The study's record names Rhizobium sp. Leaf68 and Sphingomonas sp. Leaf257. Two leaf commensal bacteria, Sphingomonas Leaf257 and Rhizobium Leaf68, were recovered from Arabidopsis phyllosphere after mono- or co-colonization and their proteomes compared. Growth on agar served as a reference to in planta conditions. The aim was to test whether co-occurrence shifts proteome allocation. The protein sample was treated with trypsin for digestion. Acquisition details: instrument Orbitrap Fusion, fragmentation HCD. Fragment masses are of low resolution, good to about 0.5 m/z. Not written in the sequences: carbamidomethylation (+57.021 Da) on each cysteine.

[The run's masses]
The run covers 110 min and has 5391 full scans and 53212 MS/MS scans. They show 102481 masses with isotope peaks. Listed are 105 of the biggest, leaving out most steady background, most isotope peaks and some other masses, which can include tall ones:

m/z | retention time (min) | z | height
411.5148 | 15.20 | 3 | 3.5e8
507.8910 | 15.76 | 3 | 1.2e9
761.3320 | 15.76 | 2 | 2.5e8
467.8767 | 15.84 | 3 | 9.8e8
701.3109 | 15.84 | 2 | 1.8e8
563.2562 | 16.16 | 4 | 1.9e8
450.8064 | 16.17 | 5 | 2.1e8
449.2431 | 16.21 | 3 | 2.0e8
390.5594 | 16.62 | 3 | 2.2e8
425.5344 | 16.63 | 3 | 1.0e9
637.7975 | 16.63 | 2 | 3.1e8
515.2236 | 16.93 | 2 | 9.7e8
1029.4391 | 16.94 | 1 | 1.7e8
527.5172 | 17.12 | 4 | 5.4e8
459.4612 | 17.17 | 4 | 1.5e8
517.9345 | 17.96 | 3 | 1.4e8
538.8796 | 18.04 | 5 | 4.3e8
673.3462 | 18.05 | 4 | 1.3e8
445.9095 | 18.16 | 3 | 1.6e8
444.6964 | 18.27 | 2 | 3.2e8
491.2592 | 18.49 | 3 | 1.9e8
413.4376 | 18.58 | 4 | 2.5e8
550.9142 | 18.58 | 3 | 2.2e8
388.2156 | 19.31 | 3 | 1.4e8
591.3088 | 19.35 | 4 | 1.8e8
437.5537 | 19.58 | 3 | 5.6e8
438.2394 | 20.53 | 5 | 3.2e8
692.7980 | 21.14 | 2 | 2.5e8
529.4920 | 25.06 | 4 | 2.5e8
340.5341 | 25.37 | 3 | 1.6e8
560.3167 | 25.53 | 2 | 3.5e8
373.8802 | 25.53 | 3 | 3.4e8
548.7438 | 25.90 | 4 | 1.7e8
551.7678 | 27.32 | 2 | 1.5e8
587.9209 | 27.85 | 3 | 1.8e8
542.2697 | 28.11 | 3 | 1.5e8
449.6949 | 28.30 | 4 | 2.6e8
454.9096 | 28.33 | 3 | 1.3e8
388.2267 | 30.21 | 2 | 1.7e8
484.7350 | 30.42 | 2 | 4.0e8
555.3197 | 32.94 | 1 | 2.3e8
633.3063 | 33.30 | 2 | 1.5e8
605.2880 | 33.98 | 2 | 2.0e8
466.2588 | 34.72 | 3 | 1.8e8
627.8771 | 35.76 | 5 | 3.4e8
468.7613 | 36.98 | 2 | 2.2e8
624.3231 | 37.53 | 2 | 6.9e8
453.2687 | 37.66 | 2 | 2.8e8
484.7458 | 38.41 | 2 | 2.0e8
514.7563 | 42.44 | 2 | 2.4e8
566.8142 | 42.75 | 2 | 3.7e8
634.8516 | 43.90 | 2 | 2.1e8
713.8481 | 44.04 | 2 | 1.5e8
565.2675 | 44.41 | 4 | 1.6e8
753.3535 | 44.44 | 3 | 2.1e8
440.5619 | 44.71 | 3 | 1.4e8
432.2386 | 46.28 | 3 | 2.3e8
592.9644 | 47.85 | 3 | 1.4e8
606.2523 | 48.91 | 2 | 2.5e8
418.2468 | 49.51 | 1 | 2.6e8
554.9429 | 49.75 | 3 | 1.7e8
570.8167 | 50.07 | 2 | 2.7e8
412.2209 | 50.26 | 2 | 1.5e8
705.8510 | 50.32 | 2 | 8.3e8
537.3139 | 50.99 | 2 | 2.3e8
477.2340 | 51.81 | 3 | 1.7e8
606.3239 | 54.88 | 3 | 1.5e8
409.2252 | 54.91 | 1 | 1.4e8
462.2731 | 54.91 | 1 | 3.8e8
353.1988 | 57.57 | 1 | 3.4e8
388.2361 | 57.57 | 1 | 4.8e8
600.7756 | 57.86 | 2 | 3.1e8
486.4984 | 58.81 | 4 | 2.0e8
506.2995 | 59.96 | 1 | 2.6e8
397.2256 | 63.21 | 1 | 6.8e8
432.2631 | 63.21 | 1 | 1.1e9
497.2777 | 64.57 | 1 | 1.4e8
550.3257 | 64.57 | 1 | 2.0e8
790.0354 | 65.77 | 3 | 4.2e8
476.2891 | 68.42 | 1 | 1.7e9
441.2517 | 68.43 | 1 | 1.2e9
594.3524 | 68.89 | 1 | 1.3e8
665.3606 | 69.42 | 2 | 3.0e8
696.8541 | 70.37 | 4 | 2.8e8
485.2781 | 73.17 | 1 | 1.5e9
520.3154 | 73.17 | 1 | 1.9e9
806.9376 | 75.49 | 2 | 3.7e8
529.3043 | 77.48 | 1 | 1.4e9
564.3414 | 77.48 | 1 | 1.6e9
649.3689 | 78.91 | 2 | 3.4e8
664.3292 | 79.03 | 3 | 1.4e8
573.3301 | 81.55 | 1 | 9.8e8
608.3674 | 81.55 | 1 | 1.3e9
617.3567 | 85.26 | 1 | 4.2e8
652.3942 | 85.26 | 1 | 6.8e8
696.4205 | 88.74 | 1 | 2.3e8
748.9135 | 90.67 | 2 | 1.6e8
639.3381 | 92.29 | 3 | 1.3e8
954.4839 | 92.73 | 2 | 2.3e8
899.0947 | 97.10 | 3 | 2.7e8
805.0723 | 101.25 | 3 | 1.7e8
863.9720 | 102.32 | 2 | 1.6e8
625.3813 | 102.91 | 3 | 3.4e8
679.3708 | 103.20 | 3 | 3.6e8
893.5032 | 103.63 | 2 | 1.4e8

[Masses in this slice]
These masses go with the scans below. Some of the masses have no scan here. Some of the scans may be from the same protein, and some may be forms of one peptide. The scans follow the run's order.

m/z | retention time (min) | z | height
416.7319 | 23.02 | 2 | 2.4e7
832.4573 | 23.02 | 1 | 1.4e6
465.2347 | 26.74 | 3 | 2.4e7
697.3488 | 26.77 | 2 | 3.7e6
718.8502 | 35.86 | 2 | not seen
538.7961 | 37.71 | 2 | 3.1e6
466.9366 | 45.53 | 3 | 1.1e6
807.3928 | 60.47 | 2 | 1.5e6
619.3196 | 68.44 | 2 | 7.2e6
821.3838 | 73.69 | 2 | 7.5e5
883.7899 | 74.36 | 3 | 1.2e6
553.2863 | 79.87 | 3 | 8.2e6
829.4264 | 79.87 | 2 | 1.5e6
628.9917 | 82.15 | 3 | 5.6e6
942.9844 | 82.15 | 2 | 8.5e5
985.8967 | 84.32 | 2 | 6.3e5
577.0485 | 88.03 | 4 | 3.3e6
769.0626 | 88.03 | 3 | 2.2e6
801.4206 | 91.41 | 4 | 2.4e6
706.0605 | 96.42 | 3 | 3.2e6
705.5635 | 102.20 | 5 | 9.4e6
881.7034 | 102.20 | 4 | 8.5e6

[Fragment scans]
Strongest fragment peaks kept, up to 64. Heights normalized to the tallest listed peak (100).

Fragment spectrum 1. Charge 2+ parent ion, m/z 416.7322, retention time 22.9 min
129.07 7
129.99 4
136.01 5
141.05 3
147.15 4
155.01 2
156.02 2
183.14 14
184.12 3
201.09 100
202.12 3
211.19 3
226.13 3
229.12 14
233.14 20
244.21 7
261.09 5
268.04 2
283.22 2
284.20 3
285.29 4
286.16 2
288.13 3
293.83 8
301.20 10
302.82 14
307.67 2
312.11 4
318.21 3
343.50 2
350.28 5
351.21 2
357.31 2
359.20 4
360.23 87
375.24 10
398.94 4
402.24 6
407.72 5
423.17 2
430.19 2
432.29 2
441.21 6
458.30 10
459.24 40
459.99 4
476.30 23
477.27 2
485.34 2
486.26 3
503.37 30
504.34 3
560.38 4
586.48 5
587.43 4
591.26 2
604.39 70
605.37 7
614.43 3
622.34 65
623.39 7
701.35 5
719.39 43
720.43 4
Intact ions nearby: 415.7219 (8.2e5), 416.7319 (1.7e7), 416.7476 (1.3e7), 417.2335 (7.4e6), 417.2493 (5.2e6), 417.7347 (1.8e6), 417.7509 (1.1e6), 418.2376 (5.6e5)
Possible peptides:
- IPYGTGPK - confident, 99%
From: Glutamine synthetase (glnA, A0A147HXR5, Sphingomonas sanguinis)
Annotated peaks: y7(2+) = 360.23, y6 = 622.34, y7 = 719.39, y5 = 459.24, y6-H2O(2+) = 302.82, a2 = 183.14, y3 = 301.20, y6 isotope = 623.39, y2 = 244.21, y1-H2O = 129.07, y4 = 402.24, y5-H2O = 441.21, immonium Y = 136.01, y7-H2O = 701.35, y7 isotope = 720.43, y1 = 147.15, b2 = 211.19, y2-H2O = 226.13, y3-NH3 = 284.20, y3-H2O = 283.22

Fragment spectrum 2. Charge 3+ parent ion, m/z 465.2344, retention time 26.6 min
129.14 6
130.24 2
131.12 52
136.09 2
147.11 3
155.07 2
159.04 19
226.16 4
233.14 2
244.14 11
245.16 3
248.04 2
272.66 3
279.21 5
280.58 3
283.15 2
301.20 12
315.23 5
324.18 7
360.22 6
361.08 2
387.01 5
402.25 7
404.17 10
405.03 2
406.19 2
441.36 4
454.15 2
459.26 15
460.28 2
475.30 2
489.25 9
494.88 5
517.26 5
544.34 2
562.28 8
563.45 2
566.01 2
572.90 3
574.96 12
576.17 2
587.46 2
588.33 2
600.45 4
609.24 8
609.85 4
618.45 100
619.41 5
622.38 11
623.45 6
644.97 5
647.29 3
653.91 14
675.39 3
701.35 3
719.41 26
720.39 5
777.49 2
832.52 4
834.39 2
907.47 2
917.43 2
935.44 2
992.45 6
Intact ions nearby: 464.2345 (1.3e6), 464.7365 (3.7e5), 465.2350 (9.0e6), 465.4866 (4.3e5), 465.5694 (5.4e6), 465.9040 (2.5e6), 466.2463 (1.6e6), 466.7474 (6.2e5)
Against scan 1, this peptide measures about 561.23 Da heavier. The peaks in common include scan 1's y1, y2, y3, y4, y5, y6, y7 and y7(2+).
Possible peptides:
- SASCRIPYGTGPK - confident, 99%
From: Glutamine synthetase (glnA, A0A147HXR5, Sphingomonas sanguinis)
Annotated peaks: y11(2+) = 618.45, a2 = 131.12, y7 = 719.41, b2 = 159.04, y5 = 459.26, y12(2+) = 653.91, y10(2+) = 574.96, y3 = 301.20, y2 = 244.14, y6 = 622.38, b5 = 562.28, y4 = 402.25, b9 = 992.45, y1-H2O = 129.14, y7(2+) = 360.22, y7 isotope = 720.39, y9(2+) = 494.88, y2-H2O = 226.16, y8 = 832.52, y7-H2O = 701.35, b6 = 675.39, y1 = 147.11, b8 = 935.44, y3-H2O = 283.15, y5 isotope = 460.28, immonium Y = 136.09, b5 isotope = 563.45

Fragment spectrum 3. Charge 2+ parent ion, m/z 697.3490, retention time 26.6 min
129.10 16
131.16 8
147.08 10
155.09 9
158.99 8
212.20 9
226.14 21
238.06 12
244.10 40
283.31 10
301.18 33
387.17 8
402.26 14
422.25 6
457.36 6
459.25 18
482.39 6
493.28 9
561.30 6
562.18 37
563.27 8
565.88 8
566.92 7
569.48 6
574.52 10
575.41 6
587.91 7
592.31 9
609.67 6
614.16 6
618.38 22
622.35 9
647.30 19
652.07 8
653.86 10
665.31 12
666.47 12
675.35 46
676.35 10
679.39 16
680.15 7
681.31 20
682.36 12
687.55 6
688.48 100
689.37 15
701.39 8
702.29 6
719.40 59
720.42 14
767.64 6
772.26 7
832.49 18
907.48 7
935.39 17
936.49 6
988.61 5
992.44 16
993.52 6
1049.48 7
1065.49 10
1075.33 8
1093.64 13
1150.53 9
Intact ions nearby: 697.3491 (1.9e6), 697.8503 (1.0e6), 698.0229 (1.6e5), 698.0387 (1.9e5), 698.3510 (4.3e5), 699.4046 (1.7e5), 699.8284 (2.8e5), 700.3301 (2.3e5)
Same neutral mass as scan 2, in a different charge state and at about the same time. Shared peaks include scan 2's y3, y4, y5, y6, y7, y8, y11(2+) and y12(2+).
Possible peptides:
- SASCRIPYGTGPK - confident, 99%
From: Glutamine synthetase (glnA, A0A147HXR5, Sphingomonas sanguinis)
Annotated peaks: parent-H2O(2+) = 688.48, y7 = 719.40, b6 = 675.35, y2 = 244.10, b5 = 562.18, y3 = 301.18, y11(2+) = 618.38, y2-H2O = 226.14, a6 = 647.30, y5 = 459.25, y8 = 832.49, b8 = 935.39, b9 = 992.44, y1-H2O = 129.10, y7 isotope = 720.42, y4 = 402.26, b10 = 1093.64, y12(2+) = 653.86, y1 = 147.08, a10 = 1065.49, b6 isotope = 676.35, b11 = 1150.53, y6 = 622.35, y7-H2O = 701.39, a2 = 131.16, b2 = 158.99, b5 isotope = 563.27, y10-H2O(2+) = 565.88, b7 = 772.26, a8 = 907.48, b8 isotope = 936.49, b9 isotope = 993.52, y9 = 988.61

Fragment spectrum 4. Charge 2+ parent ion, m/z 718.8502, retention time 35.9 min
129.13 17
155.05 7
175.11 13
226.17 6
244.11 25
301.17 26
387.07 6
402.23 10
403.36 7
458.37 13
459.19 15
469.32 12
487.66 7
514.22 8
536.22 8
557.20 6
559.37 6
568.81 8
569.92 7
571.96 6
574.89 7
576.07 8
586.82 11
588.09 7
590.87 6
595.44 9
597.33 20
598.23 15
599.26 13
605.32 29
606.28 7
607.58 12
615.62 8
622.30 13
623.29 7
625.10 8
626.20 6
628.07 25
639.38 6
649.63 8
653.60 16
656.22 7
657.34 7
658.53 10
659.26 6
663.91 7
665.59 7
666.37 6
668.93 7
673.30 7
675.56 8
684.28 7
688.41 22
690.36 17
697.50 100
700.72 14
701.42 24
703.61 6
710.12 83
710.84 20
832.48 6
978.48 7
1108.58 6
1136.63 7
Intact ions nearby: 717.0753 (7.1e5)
Relative to scan 3, this peptide measures about 43.00 Da heavier. Recurring here: scan 3's y2, y3, y4, y5, y6 and y8. Moved by the same mass: that scan's b8 to 978.48, b10 to 1136.63.
Possible peptides:
- [Carbamyl]-SASCRIPYGTGPK - fairly confident, 85%
From: Glutamine synthetase (glnA, A0A147HXR5, Sphingomonas sanguinis)
Annotated peaks: parent-H2O(2+) = 710.12, b5 or y6-NH3 = 605.32, y3 = 301.17, y2 = 244.11, y7-H2O or b6-NH3 = 701.42, b11(2+) = 597.33, y1-H2O = 129.13, a6 = 690.36, y5 = 459.19, y6 = 622.30, y4 = 402.23, b10(2+) = 568.81, b8 = 978.48, b10 = 1136.63, y10(2+) = 574.89, y6 isotope = 623.29, y8 = 832.48, y2-H2O = 226.17, a10 = 1108.58

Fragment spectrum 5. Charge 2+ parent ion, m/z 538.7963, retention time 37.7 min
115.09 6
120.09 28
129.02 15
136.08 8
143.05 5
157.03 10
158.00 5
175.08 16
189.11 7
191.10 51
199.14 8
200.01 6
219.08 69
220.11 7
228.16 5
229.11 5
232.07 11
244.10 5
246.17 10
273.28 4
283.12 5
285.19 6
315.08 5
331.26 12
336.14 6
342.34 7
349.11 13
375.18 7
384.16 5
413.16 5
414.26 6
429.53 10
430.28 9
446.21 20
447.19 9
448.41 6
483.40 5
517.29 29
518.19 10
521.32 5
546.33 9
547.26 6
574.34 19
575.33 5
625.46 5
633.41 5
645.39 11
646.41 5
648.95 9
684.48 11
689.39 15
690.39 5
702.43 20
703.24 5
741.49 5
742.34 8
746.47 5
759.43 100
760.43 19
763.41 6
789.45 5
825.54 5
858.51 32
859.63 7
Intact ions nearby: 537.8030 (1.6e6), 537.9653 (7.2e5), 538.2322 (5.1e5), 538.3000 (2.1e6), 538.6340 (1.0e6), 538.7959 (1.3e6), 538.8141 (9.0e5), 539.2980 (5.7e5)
Possible peptides:
- AFVGGQSVVGR - confident, 99%
From: Amino acid adenylation domain-containing protein (N4G62_12530, A0ABU5LSE6, Sphingomonas sanguinis)
Annotated peaks: y8 = 759.43, b2 = 219.08, a2 = 191.10, y9 = 858.51, y5 = 517.29, immonium F = 120.09, y7 = 702.43, y8 isotope = 760.43, y1 = 175.08, y3 = 331.26, y2 = 232.07, y6 = 645.39, y7-H2O = 684.48, y1-H2O = 157.03, y5 isotope = 518.19, y4 = 430.28, y8-NH3 = 742.34, b4 = 375.18, y9 isotope = 859.63, b5-H2O = 414.26, y7 isotope = 703.24, y4-NH3 = 413.16, y6 isotope = 646.41, y8-H2O = 741.49, b8 = 746.47

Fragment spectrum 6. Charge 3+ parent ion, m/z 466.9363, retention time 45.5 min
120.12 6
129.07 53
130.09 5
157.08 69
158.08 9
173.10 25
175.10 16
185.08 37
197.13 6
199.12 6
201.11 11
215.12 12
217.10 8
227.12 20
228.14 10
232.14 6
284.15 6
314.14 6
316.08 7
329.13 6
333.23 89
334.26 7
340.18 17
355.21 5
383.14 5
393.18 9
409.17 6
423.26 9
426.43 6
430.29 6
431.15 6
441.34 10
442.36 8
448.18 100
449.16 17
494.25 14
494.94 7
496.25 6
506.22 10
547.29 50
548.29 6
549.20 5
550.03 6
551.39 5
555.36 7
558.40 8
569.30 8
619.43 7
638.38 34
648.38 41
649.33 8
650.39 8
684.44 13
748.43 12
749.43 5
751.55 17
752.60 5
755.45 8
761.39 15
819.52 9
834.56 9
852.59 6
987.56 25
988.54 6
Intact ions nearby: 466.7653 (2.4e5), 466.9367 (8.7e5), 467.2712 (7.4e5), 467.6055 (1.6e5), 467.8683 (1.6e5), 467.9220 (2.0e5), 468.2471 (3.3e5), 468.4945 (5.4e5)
Possible peptides:
- ALVKPEITVDTGR - confident, 99%
From: Amino acid adenylation domain-containing protein (N4G62_12530, A0ABU5LSE6, Sphingomonas sanguinis)
Annotated peaks: y4 = 448.18, y3 = 333.23, y1-H2O or a2 = 157.08, y5 = 547.29, y6 = 648.38, b2 = 185.08, b6 = 638.38, y9 = 987.56, b7 = 751.55, y4 isotope = 449.16, y1 = 175.10, y7 = 761.39, y9(2+) = 494.25, y2-NH3 = 215.12, y6 isotope = 649.33, y10(2+) = 558.40, y4-H2O = 430.29, b8 = 852.59, b3 = 284.15, y2 = 232.14, y5 isotope = 548.29, y9 isotope = 988.54, b7 isotope = 752.60

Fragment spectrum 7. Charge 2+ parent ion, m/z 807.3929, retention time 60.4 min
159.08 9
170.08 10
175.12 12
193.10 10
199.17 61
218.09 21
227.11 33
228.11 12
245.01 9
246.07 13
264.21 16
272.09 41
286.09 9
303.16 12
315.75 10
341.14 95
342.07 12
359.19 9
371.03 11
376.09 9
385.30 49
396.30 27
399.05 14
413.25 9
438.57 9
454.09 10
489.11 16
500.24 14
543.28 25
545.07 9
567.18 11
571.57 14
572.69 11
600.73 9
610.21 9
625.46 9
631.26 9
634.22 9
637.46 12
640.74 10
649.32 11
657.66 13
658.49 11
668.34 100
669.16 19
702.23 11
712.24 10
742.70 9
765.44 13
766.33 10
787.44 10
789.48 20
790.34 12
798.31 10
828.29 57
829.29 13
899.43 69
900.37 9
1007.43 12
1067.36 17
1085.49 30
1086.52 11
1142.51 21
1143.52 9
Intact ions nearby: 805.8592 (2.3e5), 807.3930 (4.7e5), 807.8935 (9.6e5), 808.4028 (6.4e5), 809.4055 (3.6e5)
Possible peptides:
- LINMGGEACPADLPR - confident, 99%
From: Amino acid adenylation domain-containing protein (N4G62_12530, A0ABU5LSE6, Sphingomonas sanguinis)
Annotated peaks: y6 = 668.34, b3 = 341.14, y8 = 899.43, a2 = 199.17, y7 = 828.29, y3 = 385.30, y2 = 272.09, b2 = 227.11, y10 = 1085.49, y10(2+) = 543.28, y11 = 1142.51, y6 isotope = 669.16, y4 = 500.24, y7 isotope = 829.29, y12(2+) = 637.46, y1 = 175.12, y10 isotope = 1086.52, parent-H2O(2+) = 798.31, y11 isotope = 1143.52, y8 isotope = 900.37

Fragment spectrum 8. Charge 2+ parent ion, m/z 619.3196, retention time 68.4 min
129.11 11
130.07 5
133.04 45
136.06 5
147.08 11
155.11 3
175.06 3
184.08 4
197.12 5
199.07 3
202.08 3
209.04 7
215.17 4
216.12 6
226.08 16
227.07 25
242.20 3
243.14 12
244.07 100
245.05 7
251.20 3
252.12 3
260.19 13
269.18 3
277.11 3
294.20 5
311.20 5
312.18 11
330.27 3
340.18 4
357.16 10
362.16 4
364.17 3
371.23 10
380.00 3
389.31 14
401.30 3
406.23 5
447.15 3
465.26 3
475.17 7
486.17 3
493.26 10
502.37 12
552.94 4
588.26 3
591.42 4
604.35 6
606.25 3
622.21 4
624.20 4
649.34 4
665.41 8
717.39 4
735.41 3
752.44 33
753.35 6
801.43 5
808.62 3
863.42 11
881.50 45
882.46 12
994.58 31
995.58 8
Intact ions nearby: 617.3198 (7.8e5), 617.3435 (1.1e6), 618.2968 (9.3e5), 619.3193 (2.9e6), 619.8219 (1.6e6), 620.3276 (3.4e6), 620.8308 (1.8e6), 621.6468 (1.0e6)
Possible peptides:
- DQIESYIELK - confident, 99%
From: Glutamine synthetase (glnA, A0A147HXR5, Sphingomonas sanguinis)
Annotated peaks: b2 = 244.07, y7 = 881.50, y6 = 752.44, y8 = 994.58, b2-NH3 = 227.07, b2-H2O = 226.08, y3 = 389.31, y2 = 260.19, y4 = 502.37, y7 isotope = 882.46, y2-NH3 = 243.14, y7-H2O = 863.42, y1-H2O = 129.11, y1 = 147.08, y3-H2O = 371.23, b3 = 357.16, y5 = 665.41, y8 isotope = 995.58, y6 isotope = 753.35, a2 = 216.12, immonium Y = 136.06, b3-NH3 = 340.18, y2-H2O = 242.20, b4 = 486.17, y6-NH3 = 735.41

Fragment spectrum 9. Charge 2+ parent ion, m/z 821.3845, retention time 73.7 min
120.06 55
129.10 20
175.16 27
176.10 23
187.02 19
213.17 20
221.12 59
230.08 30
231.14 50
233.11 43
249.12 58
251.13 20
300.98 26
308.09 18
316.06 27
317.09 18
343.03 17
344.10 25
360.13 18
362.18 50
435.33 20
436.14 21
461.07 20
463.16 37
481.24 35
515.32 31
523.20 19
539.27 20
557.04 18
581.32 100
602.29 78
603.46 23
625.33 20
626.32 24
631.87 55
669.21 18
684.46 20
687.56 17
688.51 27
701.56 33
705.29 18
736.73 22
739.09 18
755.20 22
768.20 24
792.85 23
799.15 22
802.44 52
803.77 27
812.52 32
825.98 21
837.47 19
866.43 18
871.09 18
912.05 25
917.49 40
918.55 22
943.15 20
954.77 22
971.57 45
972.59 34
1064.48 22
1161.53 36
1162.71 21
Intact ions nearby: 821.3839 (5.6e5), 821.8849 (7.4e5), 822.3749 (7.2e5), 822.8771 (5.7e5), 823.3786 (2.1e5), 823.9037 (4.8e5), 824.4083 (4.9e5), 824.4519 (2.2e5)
Possible peptides:
- FTMTPFDTVSGGPER - confident, 99%
From: Amino acid adenylation domain-containing protein (N4G62_12530, A0ABU5LSE6, Sphingomonas sanguinis)
Annotated peaks: y11(2+) = 581.32, y6 = 602.29, a2 = 221.12, b2 = 249.12, y12(2+) = 631.87, y8 = 802.44, b2-H2O = 231.14, b3-H2O = 362.18, y9 = 917.49, b4-H2O = 463.16, y11 = 1161.53, b4 = 481.24, y7 = 701.56, parent-H2O(2+) = 812.52, y5 = 515.32, y1 = 175.16, y6 isotope = 603.46, y10 = 1064.48, y9 isotope = 918.55, y11 isotope = 1162.71

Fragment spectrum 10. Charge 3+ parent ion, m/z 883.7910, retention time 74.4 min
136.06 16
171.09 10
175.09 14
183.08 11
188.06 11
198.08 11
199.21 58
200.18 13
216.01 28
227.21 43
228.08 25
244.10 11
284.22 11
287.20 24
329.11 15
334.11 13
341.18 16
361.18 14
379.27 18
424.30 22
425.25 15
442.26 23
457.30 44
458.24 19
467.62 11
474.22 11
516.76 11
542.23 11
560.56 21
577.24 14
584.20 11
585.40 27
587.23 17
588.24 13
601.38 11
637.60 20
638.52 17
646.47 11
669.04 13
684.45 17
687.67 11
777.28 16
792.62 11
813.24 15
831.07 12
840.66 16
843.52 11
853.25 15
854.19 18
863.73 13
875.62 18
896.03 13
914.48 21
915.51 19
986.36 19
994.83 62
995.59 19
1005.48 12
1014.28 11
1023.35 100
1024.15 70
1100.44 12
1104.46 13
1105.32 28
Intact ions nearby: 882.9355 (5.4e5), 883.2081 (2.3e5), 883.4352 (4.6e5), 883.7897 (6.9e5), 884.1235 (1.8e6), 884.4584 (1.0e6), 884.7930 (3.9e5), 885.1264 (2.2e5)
Possible peptides:
- LLNTYGPTETSVTATWTEVQPGKR - confident, 99%
From: Amino acid adenylation domain-containing protein (N4G62_12530, A0ABU5LSE6, Sphingomonas sanguinis)
Annotated peaks: y19(2+) = 1023.35, y18(2+) = 994.83, a2 = 199.21, y4 = 457.30, b2 = 227.21, y5 = 585.40, b4 = 442.26, b4-H2O = 424.30, y8 = 914.48, y4 isotope = 458.24, y6 = 684.45, b3 = 341.18, immonium Y = 136.06, y1 = 175.09, y15(2+) = 831.07, y10(2+) = 601.38, y12(2+) = 687.67

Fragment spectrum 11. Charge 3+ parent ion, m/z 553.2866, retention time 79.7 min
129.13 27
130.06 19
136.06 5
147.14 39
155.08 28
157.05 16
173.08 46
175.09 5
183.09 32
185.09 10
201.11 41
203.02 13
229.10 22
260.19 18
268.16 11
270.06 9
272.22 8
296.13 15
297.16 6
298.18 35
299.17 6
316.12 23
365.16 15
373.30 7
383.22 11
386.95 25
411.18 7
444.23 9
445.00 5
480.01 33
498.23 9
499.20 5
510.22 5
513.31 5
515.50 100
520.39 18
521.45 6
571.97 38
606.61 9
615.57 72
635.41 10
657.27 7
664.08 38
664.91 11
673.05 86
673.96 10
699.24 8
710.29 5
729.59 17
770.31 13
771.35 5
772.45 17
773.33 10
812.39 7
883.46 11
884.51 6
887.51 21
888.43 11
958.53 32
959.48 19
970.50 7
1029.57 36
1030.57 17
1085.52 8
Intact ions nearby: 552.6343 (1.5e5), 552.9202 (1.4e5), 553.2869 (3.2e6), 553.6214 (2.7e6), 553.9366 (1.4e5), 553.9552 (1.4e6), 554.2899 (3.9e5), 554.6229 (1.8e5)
Possible peptides:
- EALDSLAADHDFLLK - confident, 99%
From: Glutamine synthetase (glnA, A0A147HXR5, Sphingomonas sanguinis)
Annotated peaks: y9(2+) = 515.50, y12(2+) = 673.05, y11(2+) = 615.57, a2 = 173.08, b2 = 201.11, y1 = 147.14, y10(2+) = 571.97, y9 = 1029.57, y8(2+) = 480.01, b2-H2O = 183.09, y8 = 958.53, y1-H2O = 129.13, y6(2+) = 386.95, y7 = 887.51, y8 isotope = 959.48, y4 = 520.39, y2 = 260.19, y9 isotope = 1030.57, y13(2+) = 729.59, y6 = 772.45, y7 isotope = 888.43, y5 = 635.41, y6 isotope = 773.33, b5-H2O = 498.23, b4-H2O = 411.18, y3 = 373.30, y4 isotope = 521.45

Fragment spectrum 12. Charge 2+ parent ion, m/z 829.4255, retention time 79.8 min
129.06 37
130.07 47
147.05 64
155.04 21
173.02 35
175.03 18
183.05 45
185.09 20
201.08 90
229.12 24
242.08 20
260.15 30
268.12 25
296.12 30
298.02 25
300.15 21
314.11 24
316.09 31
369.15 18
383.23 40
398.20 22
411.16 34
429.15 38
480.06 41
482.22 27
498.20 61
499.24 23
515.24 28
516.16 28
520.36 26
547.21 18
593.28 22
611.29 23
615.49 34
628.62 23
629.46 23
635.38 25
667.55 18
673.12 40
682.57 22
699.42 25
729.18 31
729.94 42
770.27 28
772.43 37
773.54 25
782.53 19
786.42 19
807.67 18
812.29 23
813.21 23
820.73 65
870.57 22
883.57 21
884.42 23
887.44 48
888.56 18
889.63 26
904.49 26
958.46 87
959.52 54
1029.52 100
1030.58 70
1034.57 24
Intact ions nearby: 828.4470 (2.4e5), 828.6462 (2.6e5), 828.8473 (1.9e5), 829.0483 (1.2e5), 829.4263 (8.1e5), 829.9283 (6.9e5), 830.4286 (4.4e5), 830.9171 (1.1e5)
Same neutral mass as scan 11, at another charge and at about the same time. Recurring here: scan 11's y6, y7, y8, y8(2+), y9, y9(2+), y11(2+) and y12(2+).
Possible peptides:
- EALDSLAADHDFLLK - confident, 99%
From: Glutamine synthetase (glnA, A0A147HXR5, Sphingomonas sanguinis)
Annotated peaks: y9 = 1029.52, b2 = 201.08, y8 = 958.46, y9 isotope = 1030.58, parent-H2O(2+) = 820.73, y1 = 147.05, b5-H2O = 498.20, y8 isotope = 959.52, y7 = 887.44, b2-H2O = 183.05, y8(2+) = 480.06, y12(2+) = 673.12, b4 = 429.15, y6 = 772.43, y1-H2O = 129.06, a2 = 173.02, y11(2+) = 615.49, b4-H2O = 411.16, y2 = 260.15, b3-H2O = 296.12, b5 = 516.16, y9(2+) = 515.24, y4 = 520.36, y5 = 635.38, b3 = 314.11, b6-H2O = 611.29, b5-H2O isotope = 499.24, y2-H2O = 242.08, y7 isotope = 888.56

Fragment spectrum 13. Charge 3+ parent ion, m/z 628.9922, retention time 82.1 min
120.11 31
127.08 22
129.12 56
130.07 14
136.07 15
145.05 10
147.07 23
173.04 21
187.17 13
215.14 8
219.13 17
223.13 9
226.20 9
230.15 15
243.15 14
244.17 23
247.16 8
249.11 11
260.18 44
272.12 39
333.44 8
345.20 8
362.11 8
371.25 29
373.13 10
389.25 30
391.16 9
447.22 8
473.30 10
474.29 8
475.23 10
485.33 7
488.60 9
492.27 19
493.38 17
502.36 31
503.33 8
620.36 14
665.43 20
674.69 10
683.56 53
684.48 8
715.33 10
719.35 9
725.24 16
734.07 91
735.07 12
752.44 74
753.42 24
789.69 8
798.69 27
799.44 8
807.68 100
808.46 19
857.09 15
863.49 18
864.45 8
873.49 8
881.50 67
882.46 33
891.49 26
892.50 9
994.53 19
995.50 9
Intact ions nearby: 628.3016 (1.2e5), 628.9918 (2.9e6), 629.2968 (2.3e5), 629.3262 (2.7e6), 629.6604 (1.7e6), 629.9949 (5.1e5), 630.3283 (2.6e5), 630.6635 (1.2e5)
Compared with scan 8, this peptide measures about 647.33 Da heavier. Recurring here: that scan's y1, y2, y3, y4, y5, y6, y7 and y8. Moved by the same mass: that scan's b2 to 891.49 (b8 here).
Possible peptides:
- GDVFTKDQIESYIELK - confident, 99%
From: Glutamine synthetase (glnA, A0A147HXR5, Sphingomonas sanguinis)
Annotated peaks: y13(2+) = 807.68, y12(2+) = 734.07, y6 = 752.44, y7 = 881.50, y1-H2O = 129.12, y11(2+) = 683.56, y2 = 260.18, b3 = 272.12, y7 isotope = 882.46, immonium F = 120.11, y4 = 502.36, y3 = 389.25, y3-H2O = 371.25, b8 = 891.49, y6 isotope = 753.42, y1 = 147.07, a3 = 244.17, b2 = 173.04, y5 = 665.43, a5 = 492.27, y8 = 994.53, y7-H2O = 863.49, immonium Y = 136.07, y14(2+) = 857.09, a6 = 620.36, y2-NH3 = 243.15, a2 = 145.05, y8 isotope = 995.50, b8 isotope = 892.50, a4 = 391.16, y4 isotope = 503.33, y5(2+) = 333.44, y4-NH3 = 485.33

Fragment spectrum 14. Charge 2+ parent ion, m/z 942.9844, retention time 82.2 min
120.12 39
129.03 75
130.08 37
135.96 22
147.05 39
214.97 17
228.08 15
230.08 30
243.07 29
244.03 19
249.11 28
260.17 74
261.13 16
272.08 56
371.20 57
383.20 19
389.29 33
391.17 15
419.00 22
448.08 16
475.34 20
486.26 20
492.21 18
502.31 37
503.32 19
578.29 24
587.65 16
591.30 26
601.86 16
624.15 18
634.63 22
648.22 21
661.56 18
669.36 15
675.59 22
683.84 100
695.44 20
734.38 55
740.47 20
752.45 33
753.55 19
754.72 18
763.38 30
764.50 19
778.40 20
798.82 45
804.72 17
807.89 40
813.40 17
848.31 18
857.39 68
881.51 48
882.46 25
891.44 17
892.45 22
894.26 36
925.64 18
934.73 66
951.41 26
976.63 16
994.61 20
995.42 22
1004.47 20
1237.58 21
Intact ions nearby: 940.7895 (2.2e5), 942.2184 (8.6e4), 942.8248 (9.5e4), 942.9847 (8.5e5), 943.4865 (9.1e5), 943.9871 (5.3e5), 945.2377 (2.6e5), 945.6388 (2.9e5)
The same neutral mass as scan 13, at another charge and at about the same time. The peaks in common include scan 13's y3, y4, y6, y7, y8, y11(2+), y13(2+) and y14(2+).
Possible peptides:
- GDVFTKDQIESYIELK - confident, 99%
From: Glutamine synthetase (glnA, A0A147HXR5, Sphingomonas sanguinis)
Annotated peaks: y11(2+) = 683.84, y1-H2O = 129.03, y2 = 260.17, y14(2+) = 857.39, y3-H2O = 371.20, b3 = 272.08, y12(2+) or y6-H2O = 734.38, y7 = 881.51, y13(2+) = 807.89, y1 = 147.05, immonium F = 120.12, y4 = 502.31, y3 = 389.29, y6 = 752.45, b7 = 763.38, y7 isotope = 882.46, immonium Y = 135.96, y10 = 1237.58, b6 = 648.22, y8 = 994.61, b9 = 1004.47, y6 isotope = 753.55, b7 isotope = 764.50, a5 = 492.21, b14(2+) = 813.40, b8 = 891.44, a4 = 391.17

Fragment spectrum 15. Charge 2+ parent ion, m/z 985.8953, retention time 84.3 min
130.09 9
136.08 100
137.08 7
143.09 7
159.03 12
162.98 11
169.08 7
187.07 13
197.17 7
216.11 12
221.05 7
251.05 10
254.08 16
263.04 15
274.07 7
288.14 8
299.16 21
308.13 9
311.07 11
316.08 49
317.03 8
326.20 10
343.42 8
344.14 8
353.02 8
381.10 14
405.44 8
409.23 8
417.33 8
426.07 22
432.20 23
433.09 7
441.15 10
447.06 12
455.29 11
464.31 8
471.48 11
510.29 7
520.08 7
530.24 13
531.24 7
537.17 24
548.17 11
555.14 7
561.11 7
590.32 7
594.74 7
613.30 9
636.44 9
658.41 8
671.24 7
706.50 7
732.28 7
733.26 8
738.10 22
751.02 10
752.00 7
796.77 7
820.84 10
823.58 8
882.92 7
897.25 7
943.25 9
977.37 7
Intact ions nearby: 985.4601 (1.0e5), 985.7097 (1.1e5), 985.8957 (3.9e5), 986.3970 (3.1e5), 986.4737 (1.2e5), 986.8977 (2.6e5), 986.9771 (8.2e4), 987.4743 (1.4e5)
Possible peptides:
- WEMTPSPVEYDM[Oxidation]YYSG - confident, 99%
From: Glutamine synthetase (glnA, A0A147HXR5, Sphingomonas sanguinis)
Annotated peaks: immonium Y = 136.08, b2 = 316.08, b4-H2O = 530.24, b3 = 447.06, y2 = 162.98, b4 = 548.17, y3 = 326.20, y3-H2O = 308.13, y6-H2O = 733.26, a2 = 288.14, y7-NH3 = 897.25, b6 = 732.28, a4 = 520.08

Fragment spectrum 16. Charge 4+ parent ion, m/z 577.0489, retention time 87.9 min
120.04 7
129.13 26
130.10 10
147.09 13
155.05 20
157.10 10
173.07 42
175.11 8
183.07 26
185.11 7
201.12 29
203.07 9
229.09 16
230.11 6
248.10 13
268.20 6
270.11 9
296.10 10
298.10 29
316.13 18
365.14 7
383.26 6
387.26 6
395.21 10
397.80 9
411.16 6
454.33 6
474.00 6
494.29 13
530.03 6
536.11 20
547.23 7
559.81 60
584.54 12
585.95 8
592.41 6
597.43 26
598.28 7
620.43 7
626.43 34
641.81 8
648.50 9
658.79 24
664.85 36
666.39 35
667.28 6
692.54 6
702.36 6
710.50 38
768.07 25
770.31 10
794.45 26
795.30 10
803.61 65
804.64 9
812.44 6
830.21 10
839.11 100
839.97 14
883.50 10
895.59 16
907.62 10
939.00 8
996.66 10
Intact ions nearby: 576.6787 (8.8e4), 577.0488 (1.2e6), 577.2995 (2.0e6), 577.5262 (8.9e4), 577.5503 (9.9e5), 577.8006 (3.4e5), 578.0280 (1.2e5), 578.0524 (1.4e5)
Compared with scan 11, this peptide measures about 647.33 Da heavier. Shared peaks include scan 11's b2 and y1. Moved by the same mass, divided by the ion's charge: that scan's y2 to 907.62 (y8 here), y6(2+) to 710.50 (y12(2+) here), y8(2+) to 803.61 (y14(2+) here), y9(2+) to 839.11 (y15(2+) here), y10(2+) to 895.59 (y16(2+) here).
Possible peptides:
- EALDSLAADHDFLLKGDVFTK - confident, 99%
From: Glutamine synthetase (glnA, A0A147HXR5, Sphingomonas sanguinis)
Annotated peaks: y15(2+) = 839.11, y14(2+) = 803.61, y15(3+) = 559.81, a2 = 173.07, y12(2+) = 710.50, y18(3+) = 664.85, y6 = 666.39, y17(3+) = 626.43, b2 = 201.12, y16(3+) = 597.43, y1-H2O = 129.13, b2-H2O = 183.07, y7 = 794.45, y13(2+) = 768.07, y14(3+) = 536.11, y16(2+) = 895.59, y1 = 147.09, y2 = 248.10, y4 = 494.29, y10(2+) = 584.54, y7 isotope = 795.30, y3 = 395.21, y8 = 907.62, y18(2+) = 996.66, y7(2+) = 397.80, y17(2+) = 939.00, y11(2+) = 641.81, immonium F = 120.04, y6 isotope = 667.28, y8(2+) = 454.33, b4-H2O = 411.16

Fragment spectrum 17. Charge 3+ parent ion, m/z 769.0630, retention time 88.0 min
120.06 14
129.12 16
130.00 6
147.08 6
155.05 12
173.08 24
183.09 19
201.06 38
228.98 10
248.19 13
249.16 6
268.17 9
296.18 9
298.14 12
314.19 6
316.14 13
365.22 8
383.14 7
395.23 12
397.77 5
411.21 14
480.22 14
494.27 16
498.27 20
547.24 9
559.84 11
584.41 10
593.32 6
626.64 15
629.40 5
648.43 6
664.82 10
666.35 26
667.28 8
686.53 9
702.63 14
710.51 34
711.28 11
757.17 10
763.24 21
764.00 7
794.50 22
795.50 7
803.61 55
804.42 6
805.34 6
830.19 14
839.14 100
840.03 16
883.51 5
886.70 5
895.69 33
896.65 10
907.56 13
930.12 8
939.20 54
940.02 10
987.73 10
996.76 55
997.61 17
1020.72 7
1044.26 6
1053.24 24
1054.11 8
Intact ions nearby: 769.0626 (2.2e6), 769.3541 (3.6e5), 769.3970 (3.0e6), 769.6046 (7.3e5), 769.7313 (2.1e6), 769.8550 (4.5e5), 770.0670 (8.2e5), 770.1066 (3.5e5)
The same neutral mass as scan 16, in a different charge state and at about the same time. The peaks in common include that scan's y14(2+), y15(2+), y15(3+), y16(2+), y17(2+), y17(3+), y18(2+) and y18(3+).
Possible peptides:
- EALDSLAADHDFLLKGDVFTK - confident, 99%
From: Glutamine synthetase (glnA, A0A147HXR5, Sphingomonas sanguinis)
Annotated peaks: y15(2+) = 839.14, y14(2+) = 803.61, y18(2+) = 996.76, y17(2+) = 939.20, b2 = 201.06, y12(2+) = 710.51, y16(2+) = 895.69, y6 = 666.35, y19(2+) = 1053.24, a2 = 173.08, y7 = 794.50, parent-H2O(3+) = 763.24, b5-H2O = 498.27, b2-H2O = 183.09, y1-H2O = 129.12, y4 = 494.27, y17(3+) = 626.64, y19(3+) = 702.63, immonium F = 120.06, b4-H2O = 411.21, y8 = 907.56, y2 = 248.19, y3 = 395.23, y15(3+) = 559.84, y18(3+) = 664.82, y10(2+) = 584.41, b3-H2O = 296.18, y6 isotope = 667.28, y17-H2O(2+) = 930.12, y7 isotope = 795.50, b3 = 314.19, y1 = 147.08, y19-H2O(2+) = 1044.26, y6-H2O = 648.43, y7(2+) = 397.77, b6 = 629.40, y16-H2O(2+) = 886.70

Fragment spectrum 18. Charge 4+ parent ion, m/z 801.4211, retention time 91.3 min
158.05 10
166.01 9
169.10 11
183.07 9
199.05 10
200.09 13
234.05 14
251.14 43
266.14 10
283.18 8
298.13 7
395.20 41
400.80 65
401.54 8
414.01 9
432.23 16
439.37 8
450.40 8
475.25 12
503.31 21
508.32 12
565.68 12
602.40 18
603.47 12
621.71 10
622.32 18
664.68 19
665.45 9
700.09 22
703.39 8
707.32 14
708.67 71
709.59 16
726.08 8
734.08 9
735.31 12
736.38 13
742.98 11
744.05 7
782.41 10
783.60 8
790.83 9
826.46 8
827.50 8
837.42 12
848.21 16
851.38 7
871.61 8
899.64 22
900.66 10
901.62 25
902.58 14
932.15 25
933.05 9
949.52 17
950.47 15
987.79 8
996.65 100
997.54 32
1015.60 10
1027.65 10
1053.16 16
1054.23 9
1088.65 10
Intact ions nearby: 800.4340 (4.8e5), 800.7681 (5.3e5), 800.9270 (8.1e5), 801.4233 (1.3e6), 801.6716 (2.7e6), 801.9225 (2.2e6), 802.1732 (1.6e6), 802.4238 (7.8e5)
Possible peptides:
- IHPGEAMDKNLYDLPPAELAQVPTVAGSLR - confident, 99%
From: Glutamine synthetase (glnA, A0A147HXR5, Sphingomonas sanguinis)
Annotated peaks: b18(2+) = 996.65, y8(2+) = 400.80, b2 = 251.14, b17(2+) = 932.15, y9 = 899.64, y5 = 503.31, y6 = 602.40, y4 = 432.23, b19(2+) = 1053.16, b15(2+) = 848.21, b7 = 736.38, b13(2+) = 742.98, b20(2+) = 1088.65, y9 isotope = 900.66, y10 = 1027.65, y9(2+) = 450.40, y7 = 703.39, b8 = 851.38

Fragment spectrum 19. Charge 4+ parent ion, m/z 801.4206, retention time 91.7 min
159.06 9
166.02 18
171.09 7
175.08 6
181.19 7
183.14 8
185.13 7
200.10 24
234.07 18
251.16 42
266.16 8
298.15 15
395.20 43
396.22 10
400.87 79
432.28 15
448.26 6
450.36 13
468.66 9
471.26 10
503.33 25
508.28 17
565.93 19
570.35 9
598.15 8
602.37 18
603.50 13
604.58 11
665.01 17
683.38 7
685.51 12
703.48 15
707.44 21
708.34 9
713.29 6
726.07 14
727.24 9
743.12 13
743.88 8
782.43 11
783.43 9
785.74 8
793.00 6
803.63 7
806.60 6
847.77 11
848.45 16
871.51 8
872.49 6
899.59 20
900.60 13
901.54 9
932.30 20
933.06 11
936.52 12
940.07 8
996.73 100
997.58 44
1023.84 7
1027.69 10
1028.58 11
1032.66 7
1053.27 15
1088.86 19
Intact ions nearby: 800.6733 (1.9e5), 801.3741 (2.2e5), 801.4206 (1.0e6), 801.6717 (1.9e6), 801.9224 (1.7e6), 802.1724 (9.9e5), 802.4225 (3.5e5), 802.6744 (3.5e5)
The same precursor as scan 18 and at about the same time. The peaks in common include scan 18's y4, y5, y6, y7, y8(2+), y9, y9(2+) and y10.
Possible peptides:
- IHPGEAMDKNLYDLPPAELAQVPTVAGSLR - confident, 99%
From: Glutamine synthetase (glnA, A0A147HXR5, Sphingomonas sanguinis)
Annotated peaks: b18(2+) = 996.73, y8(2+) = 400.87, b2 = 251.16, y5 = 503.33, y9 = 899.59, b17(2+) = 932.30, b20(2+) = 1088.86, b15(3+) = 565.93, y6 = 602.37, b18(3+) = 665.01, b19(2+) = 1053.27, y7 = 703.48, y4 = 432.28, y9(2+) = 450.36, b13(2+) = 743.12, y9 isotope = 900.60, b12(2+) or y7-H2O = 685.51, y10 = 1027.69, y16(2+) = 803.63, y1 = 175.08

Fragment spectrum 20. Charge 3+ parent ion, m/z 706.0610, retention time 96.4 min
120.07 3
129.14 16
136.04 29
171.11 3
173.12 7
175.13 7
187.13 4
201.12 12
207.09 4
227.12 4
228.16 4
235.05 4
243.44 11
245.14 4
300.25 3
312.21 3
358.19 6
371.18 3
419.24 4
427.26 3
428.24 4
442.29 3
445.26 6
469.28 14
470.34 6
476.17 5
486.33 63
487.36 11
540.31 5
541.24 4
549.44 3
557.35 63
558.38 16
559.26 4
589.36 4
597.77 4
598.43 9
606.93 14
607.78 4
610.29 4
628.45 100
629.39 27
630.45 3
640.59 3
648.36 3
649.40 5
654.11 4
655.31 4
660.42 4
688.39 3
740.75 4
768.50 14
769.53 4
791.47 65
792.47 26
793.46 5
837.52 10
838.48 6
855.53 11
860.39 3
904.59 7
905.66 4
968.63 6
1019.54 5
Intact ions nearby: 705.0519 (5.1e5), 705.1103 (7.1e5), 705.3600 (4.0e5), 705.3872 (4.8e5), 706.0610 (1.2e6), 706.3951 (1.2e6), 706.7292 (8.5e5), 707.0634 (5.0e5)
Possible peptides:
- KVAGLEGLSLEDLYAAPTIR - confident, 99%
From: Amino acid adenylation domain-containing protein (N4G62_12530, A0ABU5LSE6, Sphingomonas sanguinis)
Annotated peaks: y6 = 628.45, y7 = 791.47, y4 = 486.33, y5 = 557.35, immonium Y = 136.04, y6 isotope = 629.39, y7 isotope = 792.47, y5 isotope = 558.38, b8 = 768.50, b12(2+) = 606.93, b5 or y4-NH3 = 469.28, b9 = 855.53, y4 isotope = 487.36, b9-H2O = 837.52, b6 = 598.43, y8 = 904.59, y1 = 175.13, b10 = 968.63, y9 = 1019.54, b7 = 655.31, y8 isotope = 905.66, b8 isotope = 769.53, b9(2+) = 428.24, b11(2+) = 549.44

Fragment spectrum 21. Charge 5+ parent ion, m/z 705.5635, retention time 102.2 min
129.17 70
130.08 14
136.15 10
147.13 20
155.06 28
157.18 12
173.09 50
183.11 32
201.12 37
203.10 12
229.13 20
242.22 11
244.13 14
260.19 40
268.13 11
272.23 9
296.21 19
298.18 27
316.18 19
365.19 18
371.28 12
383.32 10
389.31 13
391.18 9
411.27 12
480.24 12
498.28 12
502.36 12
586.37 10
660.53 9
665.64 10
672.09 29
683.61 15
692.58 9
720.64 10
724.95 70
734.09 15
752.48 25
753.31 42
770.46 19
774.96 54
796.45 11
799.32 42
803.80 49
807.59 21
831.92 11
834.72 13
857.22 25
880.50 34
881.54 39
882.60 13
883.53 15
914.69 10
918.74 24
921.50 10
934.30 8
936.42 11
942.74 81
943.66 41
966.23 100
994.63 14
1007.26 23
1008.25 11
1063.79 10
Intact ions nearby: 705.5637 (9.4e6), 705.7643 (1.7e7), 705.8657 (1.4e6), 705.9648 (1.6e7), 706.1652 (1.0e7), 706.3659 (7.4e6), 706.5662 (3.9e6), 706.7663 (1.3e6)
Against scan 17, the neutral mass is about 1218.61 Da heavier. Recurring here: scan 17's b2 and y1. Moved by the same mass, divided by the ion's charge: scan 17's y7(2+) to 1007.26 (y17(2+) here), y15(3+) to 966.23 (y25(3+) here).
Possible peptides:
- EALDSLAADHDFLLKGDVFTKDQIESYIELK - confident, 99%
From: Glutamine synthetase (glnA, A0A147HXR5, Sphingomonas sanguinis)
Annotated peaks: y25(3+) = 966.23, y1-H2O = 129.17, a2 = 173.09, y2 = 260.19, y7 = 881.54, b2 = 201.12, y22(3+) = 880.50, b2-H2O = 183.11, y6 = 752.48, y14(2+) = 857.22, y17(2+) = 1007.26, y13(2+) = 807.59, y1 = 147.13, b3-H2O = 296.21, y12(2+) = 734.09, y11(2+) = 683.61, y8 = 994.63, y7 isotope = 882.60, y21(3+) = 834.72, y3 = 389.31, b5-H2O = 498.28, y3-H2O = 371.28, b4-H2O = 411.27, y4 = 502.36, y2-H2O = 242.22, y15(2+) = 914.69, immonium Y = 136.15, y18(2+) = 1063.79

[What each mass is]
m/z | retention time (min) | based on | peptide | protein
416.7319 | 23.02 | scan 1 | IPYGTGPK | glnA
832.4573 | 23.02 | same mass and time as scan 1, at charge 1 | IPYGTGPK | glnA
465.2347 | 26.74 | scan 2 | SASCRIPYGTGPK | glnA
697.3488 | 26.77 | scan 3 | SASCRIPYGTGPK | glnA
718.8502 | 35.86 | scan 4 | [Carbamyl]-SASCRIPYGTGPK | glnA
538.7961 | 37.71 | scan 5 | AFVGGQSVVGR | Amino acid adenylation domain-containing protein (A0ABU5LSE6)
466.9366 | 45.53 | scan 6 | ALVKPEITVDTGR | Amino acid adenylation domain-containing protein (A0ABU5LSE6)
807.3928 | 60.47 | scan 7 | LINMGGEACPADLPR | Amino acid adenylation domain-containing protein (A0ABU5LSE6)
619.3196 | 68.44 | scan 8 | DQIESYIELK | glnA
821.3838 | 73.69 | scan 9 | FTMTPFDTVSGGPER | Amino acid adenylation domain-containing protein (A0ABU5LSE6)
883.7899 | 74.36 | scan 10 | LLNTYGPTETSVTATWTEVQPGKR | Amino acid adenylation domain-containing protein (A0ABU5LSE6)
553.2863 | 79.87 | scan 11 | EALDSLAADHDFLLK | glnA
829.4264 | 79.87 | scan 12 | EALDSLAADHDFLLK | glnA
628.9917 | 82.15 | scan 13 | GDVFTKDQIESYIELK | glnA
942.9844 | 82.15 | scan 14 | GDVFTKDQIESYIELK | glnA
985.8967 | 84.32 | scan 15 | WEMTPSPVEYDM[Oxidation]YYSG | glnA
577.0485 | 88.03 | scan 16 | EALDSLAADHDFLLKGDVFTK | glnA
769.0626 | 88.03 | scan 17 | EALDSLAADHDFLLKGDVFTK | glnA
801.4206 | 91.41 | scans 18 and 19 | IHPGEAMDKNLYDLPPAELAQVPTVAGSLR | glnA
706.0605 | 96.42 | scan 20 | KVAGLEGLSLEDLYAAPTIR | Amino acid adenylation domain-containing protein (A0ABU5LSE6)
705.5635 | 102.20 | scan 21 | EALDSLAADHDFLLKGDVFTKDQIESYIELK | glnA
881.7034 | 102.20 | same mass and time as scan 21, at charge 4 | EALDSLAADHDFLLKGDVFTKDQIESYIELK | glnA

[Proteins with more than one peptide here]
- Scans 1, 2, 3, 4, 8, 11, 12, 13, 14, 15, 16, 17, 18, 19 and 21: 9 peptides of Glutamine synthetase (glnA, A0A147HXR5, Sphingomonas sanguinis). These scans cover residues 342-354, 388-448 and 455-470 of its 470 residues.
- Scans 5, 6, 7, 9, 10 and 20: 6 peptides of Amino acid adenylation domain-containing protein (N4G62_12530, A0ABU5LSE6, Sphingomonas sanguinis). These scans cover residues 298-312, 321-344, 396-410, 528-540, 592-611 and 809-819 of its 1335 residues.